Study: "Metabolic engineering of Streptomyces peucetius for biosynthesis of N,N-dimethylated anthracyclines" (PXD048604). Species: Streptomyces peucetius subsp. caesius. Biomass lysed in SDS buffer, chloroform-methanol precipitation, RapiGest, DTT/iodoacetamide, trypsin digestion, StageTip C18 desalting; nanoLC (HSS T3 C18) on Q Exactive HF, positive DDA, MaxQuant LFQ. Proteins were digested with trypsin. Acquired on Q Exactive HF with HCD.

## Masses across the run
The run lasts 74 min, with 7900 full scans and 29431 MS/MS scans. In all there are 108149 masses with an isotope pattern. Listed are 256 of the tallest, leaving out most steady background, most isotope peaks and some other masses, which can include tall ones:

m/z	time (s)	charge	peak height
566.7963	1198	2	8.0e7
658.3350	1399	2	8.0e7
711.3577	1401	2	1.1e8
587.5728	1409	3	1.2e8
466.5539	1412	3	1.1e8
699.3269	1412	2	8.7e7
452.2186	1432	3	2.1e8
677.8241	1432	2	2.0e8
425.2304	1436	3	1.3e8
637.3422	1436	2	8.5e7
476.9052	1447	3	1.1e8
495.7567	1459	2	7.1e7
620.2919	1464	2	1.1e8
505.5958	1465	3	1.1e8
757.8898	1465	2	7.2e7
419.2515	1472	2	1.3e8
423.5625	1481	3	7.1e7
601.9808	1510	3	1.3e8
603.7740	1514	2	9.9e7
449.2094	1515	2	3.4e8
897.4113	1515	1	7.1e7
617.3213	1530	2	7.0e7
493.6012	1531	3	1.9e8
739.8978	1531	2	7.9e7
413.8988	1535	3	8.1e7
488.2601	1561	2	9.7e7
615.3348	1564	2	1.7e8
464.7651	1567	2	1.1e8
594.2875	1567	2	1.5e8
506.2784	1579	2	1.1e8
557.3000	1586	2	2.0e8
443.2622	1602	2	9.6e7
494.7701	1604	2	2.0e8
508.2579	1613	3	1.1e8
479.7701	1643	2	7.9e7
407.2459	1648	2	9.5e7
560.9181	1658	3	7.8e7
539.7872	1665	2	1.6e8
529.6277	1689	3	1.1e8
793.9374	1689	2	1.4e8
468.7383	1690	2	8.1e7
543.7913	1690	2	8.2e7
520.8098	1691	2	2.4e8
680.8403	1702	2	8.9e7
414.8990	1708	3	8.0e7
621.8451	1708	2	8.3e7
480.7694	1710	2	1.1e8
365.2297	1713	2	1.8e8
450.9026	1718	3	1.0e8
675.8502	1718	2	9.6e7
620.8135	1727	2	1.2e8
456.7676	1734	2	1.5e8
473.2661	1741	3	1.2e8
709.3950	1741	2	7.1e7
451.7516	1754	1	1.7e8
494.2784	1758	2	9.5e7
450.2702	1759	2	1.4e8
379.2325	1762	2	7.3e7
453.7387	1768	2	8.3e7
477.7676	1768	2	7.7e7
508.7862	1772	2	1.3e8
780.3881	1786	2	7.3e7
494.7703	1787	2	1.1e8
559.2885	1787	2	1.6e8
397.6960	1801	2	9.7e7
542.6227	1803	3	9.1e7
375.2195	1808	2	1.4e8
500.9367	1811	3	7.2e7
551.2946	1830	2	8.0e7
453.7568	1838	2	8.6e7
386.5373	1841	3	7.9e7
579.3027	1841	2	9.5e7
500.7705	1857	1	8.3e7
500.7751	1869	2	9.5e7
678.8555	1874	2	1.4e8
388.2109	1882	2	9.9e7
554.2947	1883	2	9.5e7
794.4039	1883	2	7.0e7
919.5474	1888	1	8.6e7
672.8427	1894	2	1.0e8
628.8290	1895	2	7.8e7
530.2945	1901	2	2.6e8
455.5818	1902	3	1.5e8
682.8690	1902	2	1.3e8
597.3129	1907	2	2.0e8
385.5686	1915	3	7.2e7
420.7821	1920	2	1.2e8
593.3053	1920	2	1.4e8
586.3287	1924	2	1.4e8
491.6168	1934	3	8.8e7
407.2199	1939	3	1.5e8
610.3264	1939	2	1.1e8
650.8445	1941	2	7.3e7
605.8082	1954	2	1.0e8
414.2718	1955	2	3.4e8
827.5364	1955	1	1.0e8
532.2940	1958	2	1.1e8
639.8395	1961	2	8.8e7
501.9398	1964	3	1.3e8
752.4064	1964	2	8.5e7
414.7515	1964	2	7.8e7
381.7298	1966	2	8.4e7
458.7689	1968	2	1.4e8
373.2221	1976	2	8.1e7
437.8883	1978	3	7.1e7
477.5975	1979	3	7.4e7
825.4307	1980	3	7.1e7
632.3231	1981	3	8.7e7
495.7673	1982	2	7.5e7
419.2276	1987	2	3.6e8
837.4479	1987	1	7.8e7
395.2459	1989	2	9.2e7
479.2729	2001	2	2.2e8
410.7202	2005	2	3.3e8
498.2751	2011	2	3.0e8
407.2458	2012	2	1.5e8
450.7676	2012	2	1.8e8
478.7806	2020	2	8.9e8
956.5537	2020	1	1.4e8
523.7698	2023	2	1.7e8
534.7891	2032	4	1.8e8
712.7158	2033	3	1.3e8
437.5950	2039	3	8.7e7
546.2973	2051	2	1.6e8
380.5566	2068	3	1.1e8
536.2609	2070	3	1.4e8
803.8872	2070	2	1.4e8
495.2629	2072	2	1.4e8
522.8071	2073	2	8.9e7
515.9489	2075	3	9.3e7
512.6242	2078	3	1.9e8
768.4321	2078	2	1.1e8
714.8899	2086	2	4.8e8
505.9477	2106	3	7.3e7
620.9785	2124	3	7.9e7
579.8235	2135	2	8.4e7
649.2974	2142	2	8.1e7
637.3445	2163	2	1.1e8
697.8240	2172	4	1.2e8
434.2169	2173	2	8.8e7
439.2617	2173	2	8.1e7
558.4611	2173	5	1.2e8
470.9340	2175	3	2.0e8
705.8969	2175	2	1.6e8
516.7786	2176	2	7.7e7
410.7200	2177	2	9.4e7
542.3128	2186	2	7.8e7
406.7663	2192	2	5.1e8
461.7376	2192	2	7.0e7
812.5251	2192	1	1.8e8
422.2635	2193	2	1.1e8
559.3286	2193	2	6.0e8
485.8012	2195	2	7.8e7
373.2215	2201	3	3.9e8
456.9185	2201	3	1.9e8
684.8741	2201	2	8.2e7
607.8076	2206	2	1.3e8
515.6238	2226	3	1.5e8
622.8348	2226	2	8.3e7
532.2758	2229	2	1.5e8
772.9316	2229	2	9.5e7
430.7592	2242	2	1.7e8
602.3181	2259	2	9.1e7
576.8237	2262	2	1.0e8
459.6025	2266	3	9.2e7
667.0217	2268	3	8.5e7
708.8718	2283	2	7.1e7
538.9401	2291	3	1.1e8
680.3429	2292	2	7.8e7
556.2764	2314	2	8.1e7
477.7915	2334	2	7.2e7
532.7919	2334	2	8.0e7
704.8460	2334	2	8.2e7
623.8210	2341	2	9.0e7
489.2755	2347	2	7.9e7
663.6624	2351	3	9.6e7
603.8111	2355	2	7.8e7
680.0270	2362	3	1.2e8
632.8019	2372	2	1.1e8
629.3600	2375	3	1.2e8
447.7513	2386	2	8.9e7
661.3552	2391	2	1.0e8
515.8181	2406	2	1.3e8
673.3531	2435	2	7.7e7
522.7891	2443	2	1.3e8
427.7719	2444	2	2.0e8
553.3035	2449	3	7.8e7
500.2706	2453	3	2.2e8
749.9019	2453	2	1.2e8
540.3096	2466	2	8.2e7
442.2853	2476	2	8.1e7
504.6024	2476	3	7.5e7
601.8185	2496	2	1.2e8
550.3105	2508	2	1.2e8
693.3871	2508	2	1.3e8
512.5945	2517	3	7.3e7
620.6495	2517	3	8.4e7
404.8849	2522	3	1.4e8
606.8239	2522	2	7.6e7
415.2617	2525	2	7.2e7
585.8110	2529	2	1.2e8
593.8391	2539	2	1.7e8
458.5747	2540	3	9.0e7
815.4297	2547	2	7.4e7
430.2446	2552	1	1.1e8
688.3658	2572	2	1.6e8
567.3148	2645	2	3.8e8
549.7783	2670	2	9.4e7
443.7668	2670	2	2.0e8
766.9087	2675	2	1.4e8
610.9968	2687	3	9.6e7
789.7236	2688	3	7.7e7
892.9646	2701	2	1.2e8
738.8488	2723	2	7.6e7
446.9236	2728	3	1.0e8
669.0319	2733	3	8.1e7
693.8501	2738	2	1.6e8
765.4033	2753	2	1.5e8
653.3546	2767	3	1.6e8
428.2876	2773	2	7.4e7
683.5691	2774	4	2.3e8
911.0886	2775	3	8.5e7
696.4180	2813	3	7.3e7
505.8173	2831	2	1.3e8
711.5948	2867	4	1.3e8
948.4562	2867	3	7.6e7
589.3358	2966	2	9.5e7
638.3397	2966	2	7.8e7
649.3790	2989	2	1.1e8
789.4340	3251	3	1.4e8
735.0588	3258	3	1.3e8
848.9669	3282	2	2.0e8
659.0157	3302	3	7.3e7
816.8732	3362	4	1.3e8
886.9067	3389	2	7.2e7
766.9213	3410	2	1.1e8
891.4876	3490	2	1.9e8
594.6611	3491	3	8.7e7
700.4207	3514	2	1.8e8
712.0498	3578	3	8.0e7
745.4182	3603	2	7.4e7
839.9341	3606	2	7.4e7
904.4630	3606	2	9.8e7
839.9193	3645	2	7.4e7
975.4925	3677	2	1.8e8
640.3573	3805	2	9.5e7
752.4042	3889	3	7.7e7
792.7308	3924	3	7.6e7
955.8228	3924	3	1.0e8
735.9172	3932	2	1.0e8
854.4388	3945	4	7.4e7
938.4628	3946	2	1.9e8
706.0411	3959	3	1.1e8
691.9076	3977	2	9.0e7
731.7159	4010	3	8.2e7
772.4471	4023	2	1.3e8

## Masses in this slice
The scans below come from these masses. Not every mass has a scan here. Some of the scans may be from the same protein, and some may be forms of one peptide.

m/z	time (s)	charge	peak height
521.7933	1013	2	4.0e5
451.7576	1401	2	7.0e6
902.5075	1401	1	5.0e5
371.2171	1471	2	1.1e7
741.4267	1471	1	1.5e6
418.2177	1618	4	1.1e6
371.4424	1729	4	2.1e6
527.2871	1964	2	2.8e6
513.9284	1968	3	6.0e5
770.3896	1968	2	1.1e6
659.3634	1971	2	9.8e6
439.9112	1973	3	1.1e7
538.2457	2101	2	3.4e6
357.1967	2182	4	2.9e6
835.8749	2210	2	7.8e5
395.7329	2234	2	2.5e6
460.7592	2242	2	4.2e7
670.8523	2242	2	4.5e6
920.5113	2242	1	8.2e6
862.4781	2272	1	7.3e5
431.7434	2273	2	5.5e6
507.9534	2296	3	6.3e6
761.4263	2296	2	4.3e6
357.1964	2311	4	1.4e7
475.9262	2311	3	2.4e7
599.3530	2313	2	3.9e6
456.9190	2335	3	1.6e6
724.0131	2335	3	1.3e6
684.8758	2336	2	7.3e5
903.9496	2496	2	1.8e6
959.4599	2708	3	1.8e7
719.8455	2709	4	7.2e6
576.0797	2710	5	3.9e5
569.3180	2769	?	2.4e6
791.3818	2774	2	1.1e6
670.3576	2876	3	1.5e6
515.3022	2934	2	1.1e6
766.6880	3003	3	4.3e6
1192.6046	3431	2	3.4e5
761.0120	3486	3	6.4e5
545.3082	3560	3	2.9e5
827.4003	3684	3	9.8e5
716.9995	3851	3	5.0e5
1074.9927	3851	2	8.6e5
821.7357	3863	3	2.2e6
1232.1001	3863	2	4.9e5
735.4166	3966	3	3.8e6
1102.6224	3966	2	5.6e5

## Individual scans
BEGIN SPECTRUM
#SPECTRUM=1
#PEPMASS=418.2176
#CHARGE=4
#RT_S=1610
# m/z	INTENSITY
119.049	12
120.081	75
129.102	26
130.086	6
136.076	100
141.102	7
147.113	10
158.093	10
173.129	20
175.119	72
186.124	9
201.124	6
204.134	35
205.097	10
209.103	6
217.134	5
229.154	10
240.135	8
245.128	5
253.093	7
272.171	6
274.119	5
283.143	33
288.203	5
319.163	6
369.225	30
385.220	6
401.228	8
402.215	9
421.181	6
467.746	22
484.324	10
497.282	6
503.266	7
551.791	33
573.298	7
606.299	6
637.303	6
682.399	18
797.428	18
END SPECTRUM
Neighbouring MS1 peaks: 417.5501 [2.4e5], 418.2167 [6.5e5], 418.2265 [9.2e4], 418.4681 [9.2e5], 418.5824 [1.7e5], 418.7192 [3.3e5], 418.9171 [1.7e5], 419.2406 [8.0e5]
Peptide: YFGSIPAHDGKQPPR
Conf.: highly likely
Labelled peaks: 120.081: imm(F); 136.076: imm(Y); 158.093: y1-NH3; 173.129: internal SI-CO; 175.119: y1; 186.124: internal GK; 201.124: internal SI; 205.097: internal FG; 209.103: internal AH; 253.093: internal HD; 272.171: y2; 283.143: a2; 369.225: y3; 421.181: internal PAHD; 467.746: y8++; 497.282: y4; 503.266: y9++; 551.791: y10++; 606.299: internal PAHDGK; 682.399: y6; 797.428: y7

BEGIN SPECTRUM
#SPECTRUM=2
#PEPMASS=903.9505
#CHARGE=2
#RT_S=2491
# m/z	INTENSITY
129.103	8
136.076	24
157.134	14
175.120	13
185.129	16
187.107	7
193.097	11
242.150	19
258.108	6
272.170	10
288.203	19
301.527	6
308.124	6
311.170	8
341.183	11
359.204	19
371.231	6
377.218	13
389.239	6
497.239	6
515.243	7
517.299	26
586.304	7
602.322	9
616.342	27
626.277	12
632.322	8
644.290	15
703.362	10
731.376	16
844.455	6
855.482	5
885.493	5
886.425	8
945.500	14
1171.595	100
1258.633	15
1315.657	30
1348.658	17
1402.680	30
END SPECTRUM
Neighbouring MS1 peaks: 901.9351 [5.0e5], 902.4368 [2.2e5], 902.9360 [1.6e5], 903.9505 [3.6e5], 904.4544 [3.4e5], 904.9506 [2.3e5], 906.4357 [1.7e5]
Peptide: ALGYSGSPETLDSAVSPR
Conf.: almost certain
Protein: DNA integrity scanning protein DisA (disA, A0ABY6I9E6)
Labelled peaks: 136.076: imm(Y); 157.134: a2; 175.120: y1; 185.129: b2; 187.107: internal VS; 242.150: b3; 272.170: y2; 308.124: internal GYS; 359.204: y3; 586.304: y11++; 616.342: y6; 731.376: y7; 844.455: y8; 945.500: y9; 1171.595: y11; 1258.633: y12; 1315.657: y13; 1402.680: y14

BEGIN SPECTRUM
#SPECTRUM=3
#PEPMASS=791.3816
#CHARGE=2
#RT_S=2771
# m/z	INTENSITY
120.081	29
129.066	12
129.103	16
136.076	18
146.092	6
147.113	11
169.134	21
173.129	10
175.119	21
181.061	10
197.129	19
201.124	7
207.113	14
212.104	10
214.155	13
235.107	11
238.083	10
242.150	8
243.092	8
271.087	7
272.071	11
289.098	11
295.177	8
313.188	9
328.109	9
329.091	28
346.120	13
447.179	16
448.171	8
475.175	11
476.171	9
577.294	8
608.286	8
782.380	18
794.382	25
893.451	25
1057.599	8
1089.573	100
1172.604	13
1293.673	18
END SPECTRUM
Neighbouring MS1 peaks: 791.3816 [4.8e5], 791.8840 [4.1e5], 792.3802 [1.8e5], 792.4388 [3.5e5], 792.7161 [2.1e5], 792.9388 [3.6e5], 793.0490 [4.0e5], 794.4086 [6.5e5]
Peptide: QC(+57.02)GFPVVSVSQSMR
Conf.: almost certain
Protein: DNA integrity scanning protein DisA (disA, A0ABY6I9E6)
Labelled peaks: 120.081: imm(F); 169.134: internal PV-CO; 175.119: y1; 197.129: internal PV; 271.087: b2-H2O; 272.071: b2-NH3; 289.098: b2; 328.109: b3-H2O; 329.091: b3-NH3; 346.120: b3; 475.175: b4-H2O; 608.286: y5; 782.380: precursor-H2O++; 794.382: y7; 893.451: y8; 1089.573: y10; 1293.673: y12

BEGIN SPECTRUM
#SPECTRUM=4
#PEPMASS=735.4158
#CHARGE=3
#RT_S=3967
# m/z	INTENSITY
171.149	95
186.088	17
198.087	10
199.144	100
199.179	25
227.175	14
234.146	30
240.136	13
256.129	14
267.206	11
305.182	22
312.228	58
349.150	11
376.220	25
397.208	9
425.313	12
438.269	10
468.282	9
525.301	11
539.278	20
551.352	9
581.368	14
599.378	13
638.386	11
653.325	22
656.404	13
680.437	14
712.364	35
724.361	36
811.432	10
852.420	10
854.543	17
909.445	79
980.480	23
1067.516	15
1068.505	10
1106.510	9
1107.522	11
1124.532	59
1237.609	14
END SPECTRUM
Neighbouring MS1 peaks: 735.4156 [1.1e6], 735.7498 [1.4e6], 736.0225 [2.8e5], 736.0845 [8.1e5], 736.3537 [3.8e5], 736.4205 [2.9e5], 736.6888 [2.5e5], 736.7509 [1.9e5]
Peptide: VVLISSVVGLLGSAGQANYAASK
Conf.: almost certain
Protein: 3-oxoacyl-[acyl-carrier-protein] reductase (fabG, A0ABY6I601)
Labelled peaks: 171.149: a2; 186.088: internal GQ; 199.144: b2; 199.179: internal LI-CO; 227.175: internal LI; 234.146: y2; 305.182: y3; 312.228: b3; 349.150: internal ANY; 376.220: y4; 425.313: b4; 539.278: y5; 581.368: b6-H2O; 599.378: b6; 653.325: y6; 680.437: b7-H2O; 724.361: y7; 852.420: y8; 854.543: b9; 909.445: y9; 980.480: y10; 1067.516: y11; 1106.510: y12-H2O; 1107.522: y12-NH3; 1124.532: y12; 1237.609: y13

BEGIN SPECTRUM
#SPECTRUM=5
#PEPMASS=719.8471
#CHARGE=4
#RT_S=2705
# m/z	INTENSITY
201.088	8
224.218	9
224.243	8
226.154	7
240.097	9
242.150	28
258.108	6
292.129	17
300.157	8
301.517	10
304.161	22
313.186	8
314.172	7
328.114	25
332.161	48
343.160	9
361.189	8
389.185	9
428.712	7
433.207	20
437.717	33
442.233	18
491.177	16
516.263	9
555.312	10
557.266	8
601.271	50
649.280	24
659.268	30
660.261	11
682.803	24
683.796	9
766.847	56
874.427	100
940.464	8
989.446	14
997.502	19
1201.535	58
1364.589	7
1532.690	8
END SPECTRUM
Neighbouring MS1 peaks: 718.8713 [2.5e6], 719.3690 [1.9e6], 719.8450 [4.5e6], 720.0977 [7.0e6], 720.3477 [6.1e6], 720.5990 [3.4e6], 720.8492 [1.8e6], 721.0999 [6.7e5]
Peptide: AAVAELQEQGYALPAYPDDPKTDEER
Conf.: almost certain
Labelled peaks: 201.088: internal AE; 226.154: internal PK; 240.097: internal QE-H2O; 242.150: b3; 258.108: internal QE; 292.129: internal GYA; 300.157: internal VAE; 304.161: y2; 313.186: b4; 314.172: internal AEL; 328.114: internal PDD; 332.161: internal PAY; 428.712: y7-H2O++; 433.207: y3; 437.717: y7++; 442.233: b5; 491.177: internal YPDD; 555.312: b6; 601.271: y10++; 649.280: y5; 659.268: internal PAYPDD; 682.803: y11++; 766.847: y13++; 874.427: y7; 940.464: b9; 989.446: y8; 997.502: b10; 1201.535: y10; 1364.589: y11; 1532.690: y13

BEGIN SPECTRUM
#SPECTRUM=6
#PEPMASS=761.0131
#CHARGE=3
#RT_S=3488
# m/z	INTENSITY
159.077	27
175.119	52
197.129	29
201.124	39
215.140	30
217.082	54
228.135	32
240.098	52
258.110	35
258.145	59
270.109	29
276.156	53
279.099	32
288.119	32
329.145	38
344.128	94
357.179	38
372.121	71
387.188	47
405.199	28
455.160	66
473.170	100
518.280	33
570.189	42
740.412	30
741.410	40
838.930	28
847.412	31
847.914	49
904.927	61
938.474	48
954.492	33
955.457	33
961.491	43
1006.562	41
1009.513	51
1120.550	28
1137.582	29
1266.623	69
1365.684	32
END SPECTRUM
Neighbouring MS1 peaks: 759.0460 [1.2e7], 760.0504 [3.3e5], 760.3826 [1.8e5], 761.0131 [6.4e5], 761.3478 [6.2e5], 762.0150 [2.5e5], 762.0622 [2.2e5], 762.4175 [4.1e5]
Peptide: C(+39.99)DITDAEQVEQAYKEIEEK
Conf.: more likely than not
Protein: 3-oxoacyl-[acyl-carrier-protein] reductase (fabG, A0ABY6I601), if the peptide is right
Labelled peaks: 197.129: internal IT-H2O; 215.140: internal IT; 217.082: internal TD; 228.135: internal QV; 240.098: internal EQ-H2O; 258.110: internal EQ; 258.145: y2-H2O; 270.109: internal TDA-H2O; 276.156: y2; 288.119: internal TDA; 329.145: internal AEQ; 344.128: a3; 357.179: internal EQV; 372.121: b3; 387.188: y3-H2O; 405.199: y3; 455.160: b4-H2O; 473.170: b4; 518.280: y4; 570.189: b5-H2O; 847.412: y14++; 847.914: y14++ isotope; 904.927: y15++; 938.474: y7; 955.457: y16++; 1009.513: y8; 1120.550: y9-NH3; 1137.582: y9; 1266.623: y10; 1365.684: y11

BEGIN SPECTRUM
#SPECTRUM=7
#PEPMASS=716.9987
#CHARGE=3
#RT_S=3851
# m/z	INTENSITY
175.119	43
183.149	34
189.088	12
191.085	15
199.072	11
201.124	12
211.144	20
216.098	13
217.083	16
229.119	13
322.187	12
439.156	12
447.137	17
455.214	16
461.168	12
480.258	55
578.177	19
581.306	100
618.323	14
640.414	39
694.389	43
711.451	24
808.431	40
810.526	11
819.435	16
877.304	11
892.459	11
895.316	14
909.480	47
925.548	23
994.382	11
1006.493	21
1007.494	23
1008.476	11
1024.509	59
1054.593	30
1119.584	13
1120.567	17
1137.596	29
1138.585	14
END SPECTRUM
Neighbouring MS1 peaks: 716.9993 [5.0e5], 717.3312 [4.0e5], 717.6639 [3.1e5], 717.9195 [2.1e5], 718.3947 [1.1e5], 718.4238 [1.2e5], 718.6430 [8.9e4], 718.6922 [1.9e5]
Peptide: MSEDDFTSVLDTNLTGTFR
Conf.: almost certain
Protein: 3-oxoacyl-[acyl-carrier-protein] reductase (fabG, A0ABY6I601)
Labelled peaks: 175.119: y1; 189.088: internal TS; 191.085: a2; 199.072: internal SE-H2O; 201.124: internal LD-CO; 216.098: internal TN; 217.083: internal SE; 229.119: internal LD; 322.187: y2; 447.137: internal SEDD; 480.258: y4; 578.177: b5; 581.306: y5; 694.389: y6; 808.431: y7; 892.459: y8-NH3; 895.316: b8-H2O; 909.480: y8; 994.382: b9-H2O; 1006.493: y9-H2O; 1007.494: y9-H2O isotope; 1024.509: y9; 1119.584: y10-H2O; 1120.567: y10-NH3; 1137.596: y10
Likely interfering peptide: GLPLEDVAPAALLR/2 at m/z 717.92, with 640.414: y6; 711.451: y7; 810.526: y8; 925.548: y9; 1054.593: y10

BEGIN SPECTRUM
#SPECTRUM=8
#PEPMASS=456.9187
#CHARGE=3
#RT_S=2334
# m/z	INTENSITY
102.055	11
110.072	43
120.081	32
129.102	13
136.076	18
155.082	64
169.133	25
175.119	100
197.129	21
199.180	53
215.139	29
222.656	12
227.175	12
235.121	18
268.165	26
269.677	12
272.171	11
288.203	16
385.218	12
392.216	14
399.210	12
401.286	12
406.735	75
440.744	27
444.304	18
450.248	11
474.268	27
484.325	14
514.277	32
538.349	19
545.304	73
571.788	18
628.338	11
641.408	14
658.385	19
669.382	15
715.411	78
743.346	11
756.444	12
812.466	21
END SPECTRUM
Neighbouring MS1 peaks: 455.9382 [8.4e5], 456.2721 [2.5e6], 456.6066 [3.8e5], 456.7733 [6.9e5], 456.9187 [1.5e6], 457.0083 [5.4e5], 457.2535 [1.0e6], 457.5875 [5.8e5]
Peptide: ILDFPHSDLRR
Conf.: almost certain
Labelled peaks: 110.072: imm(H); 120.081: imm(F); 175.119: y1; 199.180: a2; 222.656: y3++; 227.175: b2; 385.218: internal DLR; 392.216: y6++; 440.744: y7++; 444.304: y3; 514.277: y8++; 571.788: y9++; 628.338: y10++
Likely interfering peptide: VPGIAALDR/2 at m/z 456.27, with 197.129: b2; 474.268: y4; 545.304: y5; 658.385: y6; 715.411: y7; 812.466: y8

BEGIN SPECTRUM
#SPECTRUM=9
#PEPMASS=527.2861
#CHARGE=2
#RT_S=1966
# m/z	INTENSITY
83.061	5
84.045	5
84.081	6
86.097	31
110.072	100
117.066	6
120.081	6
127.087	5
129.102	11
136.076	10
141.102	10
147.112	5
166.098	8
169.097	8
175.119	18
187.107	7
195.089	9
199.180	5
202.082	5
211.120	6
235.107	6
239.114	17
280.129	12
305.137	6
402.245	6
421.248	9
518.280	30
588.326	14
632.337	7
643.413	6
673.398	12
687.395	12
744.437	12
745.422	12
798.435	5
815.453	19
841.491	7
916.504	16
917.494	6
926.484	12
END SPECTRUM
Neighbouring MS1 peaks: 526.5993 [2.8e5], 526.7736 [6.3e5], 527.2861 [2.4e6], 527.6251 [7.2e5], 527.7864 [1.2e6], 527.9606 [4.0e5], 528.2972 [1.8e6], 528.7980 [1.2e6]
Peptide: HTQVWGLGR
Conf.: almost certain
Labelled peaks: 84.045: imm(Q-NH3); 86.097: imm(L/I); 110.072: imm(H); 175.119: y1; 211.120: a2; 239.114: b2; 402.245: y4; 518.280: precursor-H2O++; 588.326: y5; 687.395: y6; 815.453: y7; 916.504: y8

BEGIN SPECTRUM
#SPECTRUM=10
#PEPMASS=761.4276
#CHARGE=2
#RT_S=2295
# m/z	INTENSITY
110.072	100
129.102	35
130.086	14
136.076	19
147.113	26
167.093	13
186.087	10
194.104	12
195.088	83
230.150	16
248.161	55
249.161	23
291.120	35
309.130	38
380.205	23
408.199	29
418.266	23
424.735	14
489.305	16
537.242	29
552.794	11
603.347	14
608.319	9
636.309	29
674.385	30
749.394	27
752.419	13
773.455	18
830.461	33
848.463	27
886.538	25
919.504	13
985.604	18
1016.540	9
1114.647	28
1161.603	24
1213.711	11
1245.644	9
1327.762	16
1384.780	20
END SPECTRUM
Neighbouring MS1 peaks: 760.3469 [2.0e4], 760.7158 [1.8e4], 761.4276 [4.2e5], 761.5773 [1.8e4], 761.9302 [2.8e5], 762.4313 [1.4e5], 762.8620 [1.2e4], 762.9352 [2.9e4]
Peptide: HGNVEVLVANAGITK
Conf.: almost certain
Protein: 3-oxoacyl-[acyl-carrier-protein] reductase (fabG, A0ABY6I601)
Labelled peaks: 110.072: imm(H); 129.102: y1-H2O; 130.086: y1-NH3; 147.113: y1; 167.093: a2; 186.087: internal AN; 195.088: b2; 230.150: y2-H2O; 248.161: y2; 291.120: b3-H2O; 309.130: b3; 380.205: a4; 408.199: b4; 418.266: y4; 424.735: b8++; 489.305: y5; 537.242: b5; 552.794: b11++; 603.347: y6; 608.319: a6; 636.309: b6; 674.385: y7; 749.394: b7; 752.419: precursor-H2O++; 773.455: y8; 848.463: b8; 886.538: y9; 919.504: b9; 985.604: y10; 1114.647: y11; 1161.603: b12; 1213.711: y12; 1327.762: y13; 1384.780: y14

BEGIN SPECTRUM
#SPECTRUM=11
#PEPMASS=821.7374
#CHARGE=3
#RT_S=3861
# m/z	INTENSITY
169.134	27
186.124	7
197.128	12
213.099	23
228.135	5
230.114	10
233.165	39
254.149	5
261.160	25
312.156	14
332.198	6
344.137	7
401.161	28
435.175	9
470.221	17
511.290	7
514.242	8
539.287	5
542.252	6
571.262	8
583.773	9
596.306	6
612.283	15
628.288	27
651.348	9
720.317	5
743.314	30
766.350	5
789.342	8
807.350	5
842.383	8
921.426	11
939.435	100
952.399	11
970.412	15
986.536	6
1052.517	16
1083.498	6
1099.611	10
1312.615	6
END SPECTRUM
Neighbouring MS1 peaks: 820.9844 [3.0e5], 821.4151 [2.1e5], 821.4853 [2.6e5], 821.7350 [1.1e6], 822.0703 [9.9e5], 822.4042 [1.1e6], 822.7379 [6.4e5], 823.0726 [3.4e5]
Peptide: FLASDDASYITGAVIPVDGGLGMGH
Conf.: almost certain
Protein: 3-oxoacyl-[acyl-carrier-protein] reductase (fabG, A0ABY6I601)
Labelled peaks: 169.134: internal PV-CO; 197.128: internal PV; 213.099: y2; 228.135: internal GAV; 230.114: internal TGA; 233.165: a2; 261.160: b2; 312.156: internal PVD; 332.198: b3; 344.137: y3; 401.161: y4; 470.221: y10++; 514.242: y5; 571.262: y6; 628.288: y7; 720.317: b7; 743.314: y8; 789.342: b8-H2O; 807.350: b8; 842.383: y9; 921.426: y10-H2O; 939.435: y10; 952.399: b9-H2O; 970.412: b9; 1052.517: y11; 1083.498: b10; 1312.615: b13

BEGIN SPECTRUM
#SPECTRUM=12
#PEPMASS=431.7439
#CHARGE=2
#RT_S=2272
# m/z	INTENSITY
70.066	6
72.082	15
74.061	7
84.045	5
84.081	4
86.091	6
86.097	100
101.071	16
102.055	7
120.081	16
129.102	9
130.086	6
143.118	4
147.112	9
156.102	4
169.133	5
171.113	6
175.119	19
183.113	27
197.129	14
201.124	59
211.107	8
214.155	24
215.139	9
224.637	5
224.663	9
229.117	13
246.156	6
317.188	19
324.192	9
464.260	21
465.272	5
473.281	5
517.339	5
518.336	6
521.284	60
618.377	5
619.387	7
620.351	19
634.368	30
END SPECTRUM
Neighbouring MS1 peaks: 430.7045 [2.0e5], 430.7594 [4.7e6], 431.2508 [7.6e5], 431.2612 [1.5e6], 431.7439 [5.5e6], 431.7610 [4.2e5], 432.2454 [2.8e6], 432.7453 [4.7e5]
Peptide: EVLGFAAR
Conf.: almost certain
Labelled peaks: 72.082: imm(V); 84.045: imm(E-H2O); 86.097: imm(L/I); 102.055: a1; 120.081: imm(F); 143.118: internal LG-CO; 171.113: internal LG; 175.119: y1; 201.124: a2; 211.107: b2-H2O; 229.117: b2; 246.156: y2; 317.188: y3; 324.192: b3-H2O; 464.260: y4; 521.284: y5; 634.368: y6

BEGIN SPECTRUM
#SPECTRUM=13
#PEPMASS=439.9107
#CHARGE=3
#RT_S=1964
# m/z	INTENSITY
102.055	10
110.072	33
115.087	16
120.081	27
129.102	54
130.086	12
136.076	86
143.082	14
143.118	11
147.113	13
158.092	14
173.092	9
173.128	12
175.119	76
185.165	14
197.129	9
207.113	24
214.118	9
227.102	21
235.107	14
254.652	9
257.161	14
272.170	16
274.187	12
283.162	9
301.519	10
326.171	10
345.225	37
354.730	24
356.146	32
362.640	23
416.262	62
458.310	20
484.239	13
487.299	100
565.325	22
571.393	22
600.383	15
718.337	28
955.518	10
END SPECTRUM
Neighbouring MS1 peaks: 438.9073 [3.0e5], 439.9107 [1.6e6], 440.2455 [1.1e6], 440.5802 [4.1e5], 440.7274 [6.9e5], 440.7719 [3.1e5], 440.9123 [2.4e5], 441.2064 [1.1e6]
Peptide: YAKPEEIAAAVR
Conf.: almost certain
Protein: 3-oxoacyl-[acyl-carrier-protein] reductase (fabG, A0ABY6I601)
Labelled peaks: 102.055: imm(E); 115.087: internal AA-CO; 136.076: imm(Y); 143.082: internal AA; 158.092: y1-NH3; 175.119: y1; 207.113: a2; 214.118: internal AAA; 227.102: internal PE; 235.107: b2; 257.161: y2-NH3; 274.187: y2; 345.225: y3; 356.146: internal PEE; 416.262: y4; 484.239: internal KPEE; 487.299: y5; 600.383: y6; 718.337: b6; 955.518: y9

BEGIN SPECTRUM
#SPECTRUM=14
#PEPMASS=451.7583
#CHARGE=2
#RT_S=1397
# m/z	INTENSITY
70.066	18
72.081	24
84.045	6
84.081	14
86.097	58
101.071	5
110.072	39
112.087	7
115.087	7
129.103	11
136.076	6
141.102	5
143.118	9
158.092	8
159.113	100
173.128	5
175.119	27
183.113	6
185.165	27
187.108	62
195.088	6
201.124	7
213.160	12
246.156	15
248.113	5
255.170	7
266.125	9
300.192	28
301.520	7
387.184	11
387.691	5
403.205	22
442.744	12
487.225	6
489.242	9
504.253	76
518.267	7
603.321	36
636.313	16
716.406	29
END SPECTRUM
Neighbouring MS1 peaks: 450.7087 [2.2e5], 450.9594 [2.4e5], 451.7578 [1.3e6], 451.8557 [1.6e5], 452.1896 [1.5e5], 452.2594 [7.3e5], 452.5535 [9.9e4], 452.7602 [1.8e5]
Peptide: SVLVTGGNR
Conf.: almost certain
Protein: 3-oxoacyl-[acyl-carrier-protein] reductase (fabG, A0ABY6I601)
Labelled peaks: 72.081: imm(V); 86.097: imm(L/I); 112.087: imm(R-NH3); 158.092: y1-NH3; 159.113: a2; 173.128: internal VT-CO; 175.119: y1; 183.113: internal VT-H2O; 185.165: internal VL-CO; 187.108: b2; 201.124: internal VT; 213.160: internal VL; 300.192: b3; 403.205: y4; 487.225: y5-NH3; 504.253: y5; 603.321: y6; 716.406: y7

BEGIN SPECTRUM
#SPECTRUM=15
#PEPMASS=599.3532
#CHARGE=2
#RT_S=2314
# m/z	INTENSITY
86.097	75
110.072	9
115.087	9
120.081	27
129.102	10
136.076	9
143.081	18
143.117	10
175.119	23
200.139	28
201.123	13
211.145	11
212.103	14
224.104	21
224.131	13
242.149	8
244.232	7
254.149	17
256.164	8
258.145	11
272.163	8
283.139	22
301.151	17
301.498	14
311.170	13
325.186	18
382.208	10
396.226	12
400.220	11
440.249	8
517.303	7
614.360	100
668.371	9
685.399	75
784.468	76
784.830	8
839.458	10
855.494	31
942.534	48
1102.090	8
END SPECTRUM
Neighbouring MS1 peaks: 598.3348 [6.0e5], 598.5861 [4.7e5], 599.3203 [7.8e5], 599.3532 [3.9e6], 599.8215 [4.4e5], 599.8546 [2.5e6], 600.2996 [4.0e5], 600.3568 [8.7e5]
Peptide: AALSAVAPGTALR
Conf.: almost certain
Protein: DNA integrity scanning protein DisA (disA, A0ABY6I9E6)
Labelled peaks: 86.097: imm(L/I); 115.087: a2; 143.081: b2; 175.119: y1; 201.123: internal LS; 242.149: internal AVA; 256.164: b3; 258.145: internal SAV; 325.186: b4-H2O; 396.226: b5-H2O; 440.249: internal PGTAL; 517.303: y5; 614.360: y6; 668.371: y7-NH3; 685.399: y7; 784.468: y8; 839.458: b10; 855.494: y9; 942.534: y10

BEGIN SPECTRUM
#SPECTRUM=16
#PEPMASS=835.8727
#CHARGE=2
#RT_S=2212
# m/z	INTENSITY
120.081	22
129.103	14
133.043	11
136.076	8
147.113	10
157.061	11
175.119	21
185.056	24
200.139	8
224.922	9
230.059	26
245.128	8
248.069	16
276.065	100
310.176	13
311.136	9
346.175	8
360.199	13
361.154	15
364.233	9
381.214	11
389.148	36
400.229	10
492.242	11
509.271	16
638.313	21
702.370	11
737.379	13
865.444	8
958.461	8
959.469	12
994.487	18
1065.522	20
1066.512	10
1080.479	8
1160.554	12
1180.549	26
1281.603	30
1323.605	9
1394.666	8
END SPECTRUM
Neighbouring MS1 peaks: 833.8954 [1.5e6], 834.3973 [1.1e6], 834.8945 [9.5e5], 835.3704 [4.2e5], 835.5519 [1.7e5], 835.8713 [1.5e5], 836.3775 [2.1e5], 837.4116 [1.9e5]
Peptide: C(+57.02)DITDAEQVEQAYK picked at isotope +1
Conf.: almost certain
Protein: 3-oxoacyl-[acyl-carrier-protein] reductase (fabG, A0ABY6I601)
Labelled peaks: 129.103: y1-H2O; 133.043: a1; 136.076: imm(Y); 147.113: y1; 248.069: a2; 276.065: b2; 310.176: y2; 361.154: a3; 381.214: y3; 389.148: b3; 492.242: y4-NH3; 509.271: y4; 638.313: y5; 737.379: y6; 865.444: y7; 994.487: y8; 1065.522: y9; 1180.549: y10; 1281.603: y11; 1394.666: y12

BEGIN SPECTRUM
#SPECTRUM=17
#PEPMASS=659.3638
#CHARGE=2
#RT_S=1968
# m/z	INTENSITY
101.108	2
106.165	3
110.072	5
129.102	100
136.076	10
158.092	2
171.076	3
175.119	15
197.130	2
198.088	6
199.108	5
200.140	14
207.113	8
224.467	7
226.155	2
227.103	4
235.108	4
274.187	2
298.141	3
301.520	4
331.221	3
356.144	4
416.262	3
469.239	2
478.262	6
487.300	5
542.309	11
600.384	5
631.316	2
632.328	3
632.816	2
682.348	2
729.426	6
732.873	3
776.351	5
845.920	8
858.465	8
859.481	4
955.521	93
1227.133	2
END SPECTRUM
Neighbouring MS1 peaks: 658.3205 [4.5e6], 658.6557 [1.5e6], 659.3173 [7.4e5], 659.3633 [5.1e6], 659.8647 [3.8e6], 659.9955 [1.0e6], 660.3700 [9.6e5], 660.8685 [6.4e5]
The same neutral mass as scan 13, at another charge and at about the same time. The peaks in common include that scan's b2, y1, y2, y4, y5, y6 and y9.
Peptide: YAKPEEIAAAVR
Conf.: almost certain
Protein: 3-oxoacyl-[acyl-carrier-protein] reductase (fabG, A0ABY6I601)
Labelled peaks: 101.108: imm(K); 136.076: imm(Y); 158.092: y1-NH3; 175.119: y1; 199.108: internal PE-CO; 200.140: internal AK; 207.113: a2; 226.155: internal KP; 227.103: internal PE; 235.108: b2; 274.187: y2; 356.144: internal PEE; 416.262: y4; 478.262: y9++; 487.300: y5; 542.309: y10++; 600.384: y6; 729.426: y7; 858.465: y8; 955.521: y9

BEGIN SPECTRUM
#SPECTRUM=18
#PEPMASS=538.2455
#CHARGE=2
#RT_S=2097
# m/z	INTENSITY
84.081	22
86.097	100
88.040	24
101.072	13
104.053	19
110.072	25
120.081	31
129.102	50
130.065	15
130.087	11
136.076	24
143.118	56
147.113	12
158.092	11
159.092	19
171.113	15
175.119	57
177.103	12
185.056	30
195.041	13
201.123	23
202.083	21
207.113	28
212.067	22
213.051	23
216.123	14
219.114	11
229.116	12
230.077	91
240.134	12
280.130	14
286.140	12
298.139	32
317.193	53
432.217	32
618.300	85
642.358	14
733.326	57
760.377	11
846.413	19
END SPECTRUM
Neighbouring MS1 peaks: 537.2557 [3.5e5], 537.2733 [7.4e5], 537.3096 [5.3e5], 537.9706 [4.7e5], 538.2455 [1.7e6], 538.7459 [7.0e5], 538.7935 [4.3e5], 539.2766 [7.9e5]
Peptide: DNLDWDAAR
Conf.: almost certain
Labelled peaks: 86.097: imm(L/I); 88.040: a1; 158.092: y1-NH3; 159.092: imm(W); 175.119: y1; 202.083: a2; 212.067: b2-H2O; 213.051: b2-NH3; 230.077: b2; 317.193: y3; 432.217: y4; 618.300: y5; 733.326: y6; 846.413: y7

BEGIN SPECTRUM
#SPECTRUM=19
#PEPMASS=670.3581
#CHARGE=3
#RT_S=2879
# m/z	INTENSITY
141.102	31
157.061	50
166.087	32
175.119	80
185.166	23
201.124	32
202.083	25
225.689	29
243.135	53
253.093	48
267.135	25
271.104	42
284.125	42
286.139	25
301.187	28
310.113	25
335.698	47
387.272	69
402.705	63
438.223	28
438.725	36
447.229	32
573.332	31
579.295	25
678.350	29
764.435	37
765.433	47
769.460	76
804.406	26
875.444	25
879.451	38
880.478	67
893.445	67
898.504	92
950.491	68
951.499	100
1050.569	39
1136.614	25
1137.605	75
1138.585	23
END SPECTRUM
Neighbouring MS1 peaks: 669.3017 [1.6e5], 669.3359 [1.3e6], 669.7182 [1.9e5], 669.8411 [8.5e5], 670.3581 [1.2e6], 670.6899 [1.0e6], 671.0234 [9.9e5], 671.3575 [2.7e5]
Peptide: not identified

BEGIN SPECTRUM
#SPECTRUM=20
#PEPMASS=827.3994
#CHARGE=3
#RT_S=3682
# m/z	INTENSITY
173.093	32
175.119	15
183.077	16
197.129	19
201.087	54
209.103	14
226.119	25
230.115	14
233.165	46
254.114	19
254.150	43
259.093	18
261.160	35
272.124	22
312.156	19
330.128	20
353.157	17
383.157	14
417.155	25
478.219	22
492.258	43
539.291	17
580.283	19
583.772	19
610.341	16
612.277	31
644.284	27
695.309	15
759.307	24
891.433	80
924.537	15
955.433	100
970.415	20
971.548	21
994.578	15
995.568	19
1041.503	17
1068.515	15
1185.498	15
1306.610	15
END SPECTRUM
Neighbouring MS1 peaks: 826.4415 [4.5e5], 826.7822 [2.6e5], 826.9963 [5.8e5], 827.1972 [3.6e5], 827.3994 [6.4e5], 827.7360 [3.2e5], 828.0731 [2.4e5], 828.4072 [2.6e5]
Peptide: FLASDDASYITGAVIPVDGGLGM(+15.99)GH picked at isotope +1
Conf.: highly likely
Protein: 3-oxoacyl-[acyl-carrier-protein] reductase (fabG, A0ABY6I601)
Labelled peaks: 230.115: internal TGA; 233.165: a2; 261.160: b2; 272.124: internal VDG; 312.156: internal PVD; 353.157: y4-CH4SO; 417.155: y4; 478.219: y10++; 580.283: y7-CH4SO; 644.284: y7; 695.309: y8-CH4SO; 759.307: y8; 891.433: y10-CH4SO; 955.433: y10; 970.415: b9; 1068.515: y11

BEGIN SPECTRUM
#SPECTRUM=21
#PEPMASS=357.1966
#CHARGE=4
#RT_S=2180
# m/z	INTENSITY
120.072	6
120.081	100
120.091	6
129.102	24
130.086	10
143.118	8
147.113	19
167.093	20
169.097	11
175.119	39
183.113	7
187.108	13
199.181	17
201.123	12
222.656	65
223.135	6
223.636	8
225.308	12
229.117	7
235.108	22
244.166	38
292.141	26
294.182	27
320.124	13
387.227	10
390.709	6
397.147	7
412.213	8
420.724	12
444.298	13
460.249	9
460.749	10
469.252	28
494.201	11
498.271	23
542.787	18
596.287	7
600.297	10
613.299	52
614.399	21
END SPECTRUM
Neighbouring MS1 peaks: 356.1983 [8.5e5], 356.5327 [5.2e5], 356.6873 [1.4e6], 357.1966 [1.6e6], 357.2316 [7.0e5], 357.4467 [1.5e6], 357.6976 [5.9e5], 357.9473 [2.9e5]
Against scan 8, the neutral mass is about 57.02 Da heavier. Shared peaks include that scan's y1, y3 and y3++. Moved by the same mass, divided by the ion's charge: scan 8's y6++ to 420.724, y7++ to 469.252, y8++ to 542.787, y9++ to 600.297.
Peptide: ILDFPH(+57.02)SDLRR
Conf.: more likely than not
Close rivals: ILDFPHSD(+57.02)LRR - less likely
Too few site-determining ions to place the modification firmly.
Labelled peaks (best match): 120.081: imm(F); 175.119: y1; 199.181: a2; 201.123: internal LD-CO; 222.656: y3++; 229.117: internal LD; 292.141: internal PH(+57.02); 390.709: b6++; 397.147: internal H(+57.02)SD; 412.213: y6-NH3++; 420.724: y6++; 444.298: y3; 460.249: y7-H2O++; 460.749: y7-H2O++ isotope; 469.252: y7++; 494.201: internal PH(+57.02)SD; 542.787: y8++; 600.297: y9++

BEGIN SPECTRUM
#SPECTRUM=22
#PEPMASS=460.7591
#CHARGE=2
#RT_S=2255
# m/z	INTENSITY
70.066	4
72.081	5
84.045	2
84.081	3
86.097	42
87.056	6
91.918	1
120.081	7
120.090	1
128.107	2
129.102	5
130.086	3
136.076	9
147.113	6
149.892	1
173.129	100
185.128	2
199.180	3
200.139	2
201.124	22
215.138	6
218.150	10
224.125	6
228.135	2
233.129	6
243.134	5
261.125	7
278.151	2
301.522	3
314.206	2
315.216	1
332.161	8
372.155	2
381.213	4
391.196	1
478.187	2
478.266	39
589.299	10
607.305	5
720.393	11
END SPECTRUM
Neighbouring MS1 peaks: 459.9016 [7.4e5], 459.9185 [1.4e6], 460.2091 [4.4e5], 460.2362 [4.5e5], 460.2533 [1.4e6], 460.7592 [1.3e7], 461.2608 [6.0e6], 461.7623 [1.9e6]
Peptide: SLLEPYAK
Conf.: almost certain
Labelled peaks: 70.066: imm(P); 84.045: imm(E-H2O); 84.081: imm(K-NH3); 86.097: imm(L/I); 129.102: y1-H2O; 130.086: y1-NH3; 136.076: imm(Y); 147.113: y1; 173.129: a2; 200.139: y2-H2O; 201.124: b2; 215.138: internal LE-CO; 218.150: y2; 233.129: internal PY-CO; 243.134: internal LE; 261.125: internal PY; 314.206: b3; 332.161: internal PYA; 381.213: y3; 478.266: y4; 589.299: y5-H2O; 607.305: y5; 720.393: y6

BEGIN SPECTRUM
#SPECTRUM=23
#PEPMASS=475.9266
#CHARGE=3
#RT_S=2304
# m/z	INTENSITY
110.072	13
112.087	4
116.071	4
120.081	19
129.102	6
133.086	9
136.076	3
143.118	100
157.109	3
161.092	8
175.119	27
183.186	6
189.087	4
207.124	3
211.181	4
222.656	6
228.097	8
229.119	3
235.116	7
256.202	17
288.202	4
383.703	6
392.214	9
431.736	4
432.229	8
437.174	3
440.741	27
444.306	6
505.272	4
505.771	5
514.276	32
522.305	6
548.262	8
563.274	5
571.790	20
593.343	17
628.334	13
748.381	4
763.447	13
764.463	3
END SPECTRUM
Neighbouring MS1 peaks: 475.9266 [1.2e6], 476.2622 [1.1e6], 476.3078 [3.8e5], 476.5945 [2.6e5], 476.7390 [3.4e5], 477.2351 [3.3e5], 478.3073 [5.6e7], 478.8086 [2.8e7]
Relative to scan 8, this peptide measures about 57.02 Da heavier. Recurring here: scan 8's y1, y3, y3++, y6++, y7++, y8++, y9++ and y10++.
Peptide: (+57.02)-ILDFPHSDLRR
Conf.: highly likely
Labelled peaks: 110.072: imm(H); 112.087: imm(R-NH3); 120.081: imm(F); 143.118: a1; 157.109: y1-H2O; 175.119: y1; 222.656: y3++; 229.119: internal LD; 256.202: a2; 383.703: y6-NH3++; 392.214: y6++; 431.736: y7-H2O++; 432.229: y7-NH3++; 440.741: y7++; 444.306: y3; 505.272: y8-H2O++; 505.771: y8-H2O++ isotope; 514.276: y8++; 563.274: y9-NH3++; 571.790: y9++; 628.334: y10++

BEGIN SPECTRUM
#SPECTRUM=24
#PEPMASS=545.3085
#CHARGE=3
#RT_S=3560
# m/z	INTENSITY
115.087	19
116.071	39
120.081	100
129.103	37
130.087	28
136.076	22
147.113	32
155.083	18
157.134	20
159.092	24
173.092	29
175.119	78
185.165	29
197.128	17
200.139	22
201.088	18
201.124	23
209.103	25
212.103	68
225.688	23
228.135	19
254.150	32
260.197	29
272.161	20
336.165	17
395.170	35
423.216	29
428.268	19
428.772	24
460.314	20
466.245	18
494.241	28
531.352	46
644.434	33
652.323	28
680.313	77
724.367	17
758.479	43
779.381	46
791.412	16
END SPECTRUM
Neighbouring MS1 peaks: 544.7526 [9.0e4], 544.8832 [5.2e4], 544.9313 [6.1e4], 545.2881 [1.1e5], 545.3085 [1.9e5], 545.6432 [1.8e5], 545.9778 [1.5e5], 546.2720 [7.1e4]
Peptide: WVHAGEVPNIASLLK
Conf.: almost certain
Protein: PucR family transcriptional regulator (OGH68_07685, A0ABY6I308)
Labelled peaks: 129.103: y1-H2O; 130.087: y1-NH3; 147.113: y1; 159.092: imm(W); 254.150: internal IAS-H2O; 260.197: y2; 272.161: internal IAS; 395.170: internal HAGE; 423.216: b3; 428.268: y8++; 460.314: y4; 531.352: y5; 644.434: y6; 652.323: a6; 680.313: b6; 758.479: y7; 779.381: b7

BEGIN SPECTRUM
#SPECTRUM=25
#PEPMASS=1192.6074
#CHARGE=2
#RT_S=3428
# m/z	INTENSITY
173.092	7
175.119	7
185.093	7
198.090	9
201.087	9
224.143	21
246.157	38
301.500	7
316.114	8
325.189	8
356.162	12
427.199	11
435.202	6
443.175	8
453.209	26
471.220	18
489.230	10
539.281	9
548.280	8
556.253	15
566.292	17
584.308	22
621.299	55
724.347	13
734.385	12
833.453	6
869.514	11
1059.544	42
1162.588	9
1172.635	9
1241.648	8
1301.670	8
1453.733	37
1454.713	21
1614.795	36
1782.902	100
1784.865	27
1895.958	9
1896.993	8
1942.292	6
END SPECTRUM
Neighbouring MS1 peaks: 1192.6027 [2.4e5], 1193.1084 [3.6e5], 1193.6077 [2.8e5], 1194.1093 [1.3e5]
Peptide: GSATTALPAPSEELPEVIPYDAR
Conf.: almost certain
Labelled peaks: 173.092: internal AT; 175.119: y1; 185.093: internal PS; 198.090: b3-H2O; 246.157: y2; 443.175: internal PSEE; 471.220: b6-H2O; 489.230: b6; 584.308: b7-H2O; 621.299: y5; 734.385: y6; 833.453: y7; 1059.544: y9; 1172.635: y10; 1301.670: y11; 1614.795: y14; 1782.902: y16; 1895.958: y17

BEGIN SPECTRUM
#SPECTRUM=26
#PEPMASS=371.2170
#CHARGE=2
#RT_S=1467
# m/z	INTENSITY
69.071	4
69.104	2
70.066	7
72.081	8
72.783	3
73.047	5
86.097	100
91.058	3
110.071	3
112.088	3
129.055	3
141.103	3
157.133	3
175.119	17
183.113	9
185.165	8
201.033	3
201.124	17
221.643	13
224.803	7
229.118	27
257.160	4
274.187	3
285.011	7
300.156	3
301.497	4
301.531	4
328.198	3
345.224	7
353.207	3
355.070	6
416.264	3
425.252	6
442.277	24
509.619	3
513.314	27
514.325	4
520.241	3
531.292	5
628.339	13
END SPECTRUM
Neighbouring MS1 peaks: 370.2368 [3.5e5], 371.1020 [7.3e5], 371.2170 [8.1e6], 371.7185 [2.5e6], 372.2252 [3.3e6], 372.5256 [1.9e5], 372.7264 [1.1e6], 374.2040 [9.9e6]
Peptide: IDAPAVR
Conf.: almost certain
Protein: DAK2 domain-containing protein (OGH68_26390, A0ABY6IFL5)
Labelled peaks: 70.066: imm(P); 72.081: imm(V); 86.097: imm(L/I); 112.088: imm(R-NH3); 175.119: y1; 201.124: a2; 221.643: y4++; 229.118: b2; 257.160: y5++; 274.187: y2; 300.156: b3; 328.198: y3-NH3; 345.224: y3; 425.252: y4-NH3; 442.277: y4; 513.314: y5; 628.339: y6

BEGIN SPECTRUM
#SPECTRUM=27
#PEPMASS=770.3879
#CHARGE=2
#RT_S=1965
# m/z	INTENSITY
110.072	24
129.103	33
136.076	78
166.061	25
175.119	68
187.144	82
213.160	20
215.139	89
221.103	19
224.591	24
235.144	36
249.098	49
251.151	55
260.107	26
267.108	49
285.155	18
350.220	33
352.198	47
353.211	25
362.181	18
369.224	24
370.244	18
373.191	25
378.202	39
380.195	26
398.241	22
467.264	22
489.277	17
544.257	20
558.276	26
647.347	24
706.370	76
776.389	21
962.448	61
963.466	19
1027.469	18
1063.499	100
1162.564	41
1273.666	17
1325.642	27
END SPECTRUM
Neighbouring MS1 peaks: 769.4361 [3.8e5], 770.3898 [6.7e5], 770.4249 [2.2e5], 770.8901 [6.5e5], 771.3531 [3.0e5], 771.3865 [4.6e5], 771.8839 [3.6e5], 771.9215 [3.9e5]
Peptide: TLYVTGEESASQVR
Conf.: almost certain
Protein: DNA repair protein RadA (radA, A0ABY6I9F4)
Labelled peaks: 136.076: imm(Y); 175.119: y1; 187.144: a2; 215.139: b2; 378.202: b3; 489.277: y4; 647.347: y6; 776.389: y7; 962.448: y9; 1063.499: y10; 1162.564: y11; 1325.642: y12

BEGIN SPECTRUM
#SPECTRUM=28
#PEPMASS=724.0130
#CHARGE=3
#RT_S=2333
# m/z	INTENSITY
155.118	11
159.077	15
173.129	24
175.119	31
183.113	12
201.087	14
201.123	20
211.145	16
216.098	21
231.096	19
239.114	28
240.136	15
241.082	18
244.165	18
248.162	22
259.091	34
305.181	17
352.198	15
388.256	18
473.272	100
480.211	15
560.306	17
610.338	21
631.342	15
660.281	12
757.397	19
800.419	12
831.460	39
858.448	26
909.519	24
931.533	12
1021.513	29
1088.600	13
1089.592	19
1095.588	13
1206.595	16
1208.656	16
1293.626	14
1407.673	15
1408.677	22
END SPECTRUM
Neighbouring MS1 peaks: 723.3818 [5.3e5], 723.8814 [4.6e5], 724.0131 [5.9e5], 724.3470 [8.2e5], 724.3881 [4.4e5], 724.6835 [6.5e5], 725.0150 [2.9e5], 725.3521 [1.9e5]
Peptide: LSTGGAEFNSGQYTFHPAGTK
Conf.: almost certain
Labelled peaks: 173.129: a2; 183.113: b2-H2O; 201.123: b2; 216.098: internal TGG; 248.162: y2; 305.181: y3; 473.272: y5; 610.338: y6; 757.397: y7; 858.448: y8; 1021.513: y9; 1206.595: y11; 1293.626: y12; 1407.673: y13; 1408.677: y13 isotope

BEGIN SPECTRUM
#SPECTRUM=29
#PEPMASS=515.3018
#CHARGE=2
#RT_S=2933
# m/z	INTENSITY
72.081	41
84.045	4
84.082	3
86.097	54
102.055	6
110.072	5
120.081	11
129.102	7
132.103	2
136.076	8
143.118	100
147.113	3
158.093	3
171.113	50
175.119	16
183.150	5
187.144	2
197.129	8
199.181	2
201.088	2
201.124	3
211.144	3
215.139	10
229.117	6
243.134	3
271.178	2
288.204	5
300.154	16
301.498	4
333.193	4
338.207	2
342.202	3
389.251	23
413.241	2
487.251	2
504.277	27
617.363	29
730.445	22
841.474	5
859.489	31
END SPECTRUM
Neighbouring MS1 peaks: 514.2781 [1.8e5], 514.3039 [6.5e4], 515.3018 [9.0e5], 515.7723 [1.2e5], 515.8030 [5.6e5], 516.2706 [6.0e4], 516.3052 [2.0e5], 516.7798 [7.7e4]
Peptide: AVELLDTLR
Conf.: almost certain
Protein: Transcriptional regulator (OGH68_15775, A0ABY6I717)
Labelled peaks: 72.081: imm(V); 84.045: imm(E-H2O); 86.097: imm(L/I); 102.055: imm(E); 143.118: a2; 158.093: y1-NH3; 171.113: b2; 175.119: y1; 187.144: internal TL-CO; 197.129: internal TL-H2O; 201.124: internal VE-CO; 215.139: internal TL; 229.117: internal VE; 243.134: internal EL; 271.178: y2-NH3; 288.204: y2; 300.154: b3; 342.202: internal VEL; 389.251: y3; 413.241: b4; 487.251: y4-NH3; 504.277: y4; 617.363: y5; 730.445: y6; 841.474: y7-H2O; 859.489: y7

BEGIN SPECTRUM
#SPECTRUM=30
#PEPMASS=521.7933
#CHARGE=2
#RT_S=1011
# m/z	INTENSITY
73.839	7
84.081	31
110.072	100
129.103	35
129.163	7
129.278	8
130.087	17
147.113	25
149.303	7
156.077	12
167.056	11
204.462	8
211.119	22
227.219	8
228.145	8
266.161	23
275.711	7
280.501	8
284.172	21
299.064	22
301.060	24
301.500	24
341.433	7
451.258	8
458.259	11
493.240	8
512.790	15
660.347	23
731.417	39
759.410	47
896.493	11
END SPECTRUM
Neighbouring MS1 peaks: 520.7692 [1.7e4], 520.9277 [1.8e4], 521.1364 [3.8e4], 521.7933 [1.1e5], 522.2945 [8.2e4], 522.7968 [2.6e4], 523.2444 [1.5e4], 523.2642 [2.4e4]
Peptide: ARPTAYVHK
Conf.: almost certain
Labelled peaks: 84.081: imm(K-NH3); 110.072: imm(H); 129.103: y1-H2O; 130.087: y1-NH3; 147.113: y1; 211.119: b2-NH3; 228.145: b2; 266.161: y2-H2O; 284.172: y2; 512.790: precursor-H2O++; 660.347: b6; 731.417: a7; 759.410: b7

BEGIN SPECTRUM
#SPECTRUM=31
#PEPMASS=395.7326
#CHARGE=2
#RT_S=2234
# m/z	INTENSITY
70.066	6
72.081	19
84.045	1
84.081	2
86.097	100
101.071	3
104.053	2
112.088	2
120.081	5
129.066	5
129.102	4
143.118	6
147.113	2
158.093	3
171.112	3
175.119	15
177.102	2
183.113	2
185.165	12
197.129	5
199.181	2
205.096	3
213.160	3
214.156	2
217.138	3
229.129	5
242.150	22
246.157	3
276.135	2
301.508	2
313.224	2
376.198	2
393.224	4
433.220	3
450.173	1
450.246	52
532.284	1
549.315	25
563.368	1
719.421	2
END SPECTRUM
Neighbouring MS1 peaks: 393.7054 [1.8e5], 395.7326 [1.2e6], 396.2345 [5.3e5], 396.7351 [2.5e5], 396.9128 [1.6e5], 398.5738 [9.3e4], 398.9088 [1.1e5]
Peptide: AGLVGFAR
Conf.: almost certain
Protein: 3-oxoacyl-[acyl-carrier-protein] reductase (fabG, A0ABY6I601)
Labelled peaks: 72.081: imm(V); 86.097: imm(L/I); 101.071: a2; 112.088: imm(R-NH3); 120.081: imm(F); 129.066: b2; 143.118: internal GL-CO; 158.093: y1-NH3; 171.112: internal GL; 175.119: y1; 177.102: internal GF-CO; 185.165: internal LV-CO; 205.096: internal GF; 213.160: internal LV; 214.156: a3; 229.129: y2-NH3; 242.150: b3; 246.157: y2; 276.135: internal GFA; 376.198: y3-NH3; 393.224: y3; 433.220: y4-NH3; 450.246: y4; 532.284: y5-NH3; 549.315: y5; 719.421: y7

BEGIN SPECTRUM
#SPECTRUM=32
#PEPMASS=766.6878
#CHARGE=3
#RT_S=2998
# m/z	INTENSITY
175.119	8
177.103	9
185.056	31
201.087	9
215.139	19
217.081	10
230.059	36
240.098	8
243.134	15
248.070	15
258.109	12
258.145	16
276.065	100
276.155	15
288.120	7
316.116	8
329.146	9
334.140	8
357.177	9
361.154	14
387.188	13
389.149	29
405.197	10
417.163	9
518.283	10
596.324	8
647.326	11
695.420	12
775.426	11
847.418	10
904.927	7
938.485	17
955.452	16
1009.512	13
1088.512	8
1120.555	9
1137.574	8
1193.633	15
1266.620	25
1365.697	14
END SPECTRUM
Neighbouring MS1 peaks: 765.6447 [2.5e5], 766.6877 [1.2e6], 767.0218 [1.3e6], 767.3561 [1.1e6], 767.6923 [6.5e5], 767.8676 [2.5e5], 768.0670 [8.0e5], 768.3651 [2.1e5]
Peptide: C(+57.02)DITDAEQVEQAYKEIEEK
Conf.: almost certain
Protein: 3-oxoacyl-[acyl-carrier-protein] reductase (fabG, A0ABY6I601)
Labelled peaks: 201.087: internal AE; 215.139: internal IT; 217.081: internal TD; 240.098: internal EQ-H2O; 243.134: internal EI; 248.070: a2; 258.109: internal EQ; 258.145: y2-H2O; 276.065: b2; 276.155: y2; 288.120: internal TDA; 316.116: internal DAE; 329.146: internal AEQ; 357.177: internal EQV; 361.154: a3; 387.188: y3-H2O; 389.149: b3; 405.197: y3; 417.163: internal TDAE; 518.283: y4; 647.326: y5; 775.426: y6; 847.418: y14++; 904.927: y15++; 938.485: y7; 955.452: y16++; 1009.512: y8; 1120.555: y9-NH3; 1137.574: y9; 1266.620: y10; 1365.697: y11

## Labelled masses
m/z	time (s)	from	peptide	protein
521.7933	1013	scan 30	ARPTAYVHK	-
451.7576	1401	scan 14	SVLVTGGNR	fabG
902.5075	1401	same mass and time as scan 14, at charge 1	SVLVTGGNR	fabG
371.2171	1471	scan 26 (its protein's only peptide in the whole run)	IDAPAVR	DAK2 domain-containing protein (A0ABY6IFL5) (rests on one peptide)
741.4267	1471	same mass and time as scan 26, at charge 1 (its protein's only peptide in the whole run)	IDAPAVR	DAK2 domain-containing protein (A0ABY6IFL5) (rests on one peptide)
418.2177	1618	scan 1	YFGSIPAHDGKQPPR	-
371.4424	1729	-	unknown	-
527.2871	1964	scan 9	HTQVWGLGR	-
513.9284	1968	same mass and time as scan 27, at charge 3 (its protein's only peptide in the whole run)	TLYVTGEESASQVR	radA (rests on one peptide)
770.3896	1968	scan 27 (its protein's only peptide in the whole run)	TLYVTGEESASQVR	radA (rests on one peptide)
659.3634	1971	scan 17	YAKPEEIAAAVR	fabG
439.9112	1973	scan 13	YAKPEEIAAAVR	fabG
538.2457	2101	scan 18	DNLDWDAAR	-
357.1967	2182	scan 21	ILDFPH(+57.02)SDLRR (site uncertain)	-
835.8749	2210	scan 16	C(+57.02)DITDAEQVEQAYK picked at isotope +1	fabG
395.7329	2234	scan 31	AGLVGFAR	fabG
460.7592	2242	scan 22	SLLEPYAK	-
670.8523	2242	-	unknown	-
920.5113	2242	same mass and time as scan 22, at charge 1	SLLEPYAK	-
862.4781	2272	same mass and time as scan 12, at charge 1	EVLGFAAR	-
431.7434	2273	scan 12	EVLGFAAR	-
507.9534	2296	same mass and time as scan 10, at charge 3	HGNVEVLVANAGITK	fabG
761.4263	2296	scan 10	HGNVEVLVANAGITK	fabG
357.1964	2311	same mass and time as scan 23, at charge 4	(+57.02)-ILDFPHSDLRR	-
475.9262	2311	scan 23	(+57.02)-ILDFPHSDLRR	-
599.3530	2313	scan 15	AALSAVAPGTALR	disA
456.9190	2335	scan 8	ILDFPHSDLRR	-
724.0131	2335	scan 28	LSTGGAEFNSGQYTFHPAGTK	-
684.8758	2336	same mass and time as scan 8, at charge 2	ILDFPHSDLRR	-
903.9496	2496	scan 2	ALGYSGSPETLDSAVSPR	disA
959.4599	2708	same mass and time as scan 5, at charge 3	AAVAELQEQGYALPAYPDDPKTDEER	-
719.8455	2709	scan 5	AAVAELQEQGYALPAYPDDPKTDEER	-
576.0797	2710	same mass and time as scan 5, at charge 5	AAVAELQEQGYALPAYPDDPKTDEER	-
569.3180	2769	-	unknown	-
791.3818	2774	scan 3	QC(+57.02)GFPVVSVSQSMR	disA
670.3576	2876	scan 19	unknown	-
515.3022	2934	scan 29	AVELLDTLR	Transcriptional regulator (A0ABY6I717)
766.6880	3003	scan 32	C(+57.02)DITDAEQVEQAYKEIEEK	fabG
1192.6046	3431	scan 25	GSATTALPAPSEELPEVIPYDAR	-
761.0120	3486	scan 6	C(+39.99)DITDAEQVEQAYKEIEEK (uncertain)	fabG, if the peptide is right
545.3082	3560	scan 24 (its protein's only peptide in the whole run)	WVHAGEVPNIASLLK	PucR family transcriptional regulator (A0ABY6I308) (rests on one peptide)
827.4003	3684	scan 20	FLASDDASYITGAVIPVDGGLGM(+15.99)GH picked at isotope +1	fabG
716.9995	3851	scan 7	MSEDDFTSVLDTNLTGTFR	fabG
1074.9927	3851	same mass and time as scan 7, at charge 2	MSEDDFTSVLDTNLTGTFR	fabG
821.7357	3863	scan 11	FLASDDASYITGAVIPVDGGLGMGH	fabG
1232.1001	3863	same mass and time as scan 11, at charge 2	FLASDDASYITGAVIPVDGGLGMGH	fabG
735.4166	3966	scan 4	VVLISSVVGLLGSAGQANYAASK	fabG
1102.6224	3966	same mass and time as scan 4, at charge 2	VVLISSVVGLLGSAGQANYAASK	fabG

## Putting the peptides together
- Scans 2, 3 and 15: 3 peptides of DNA integrity scanning protein DisA (disA, A0ABY6I9E6). These scans cover residues 25-37, 129-142 and 289-306 of its 374 residues.
- Scans 4, 7, 10, 11, 13, 14, 16, 17, 20, 31 and 32: 9 peptides of 3-oxoacyl-[acyl-carrier-protein] reductase (fabG, A0ABY6I601). These scans cover residues 4-12, 52-85, 92-110, 127-157 and 203-239 of its 239 residues. Scan 6 may belong here too.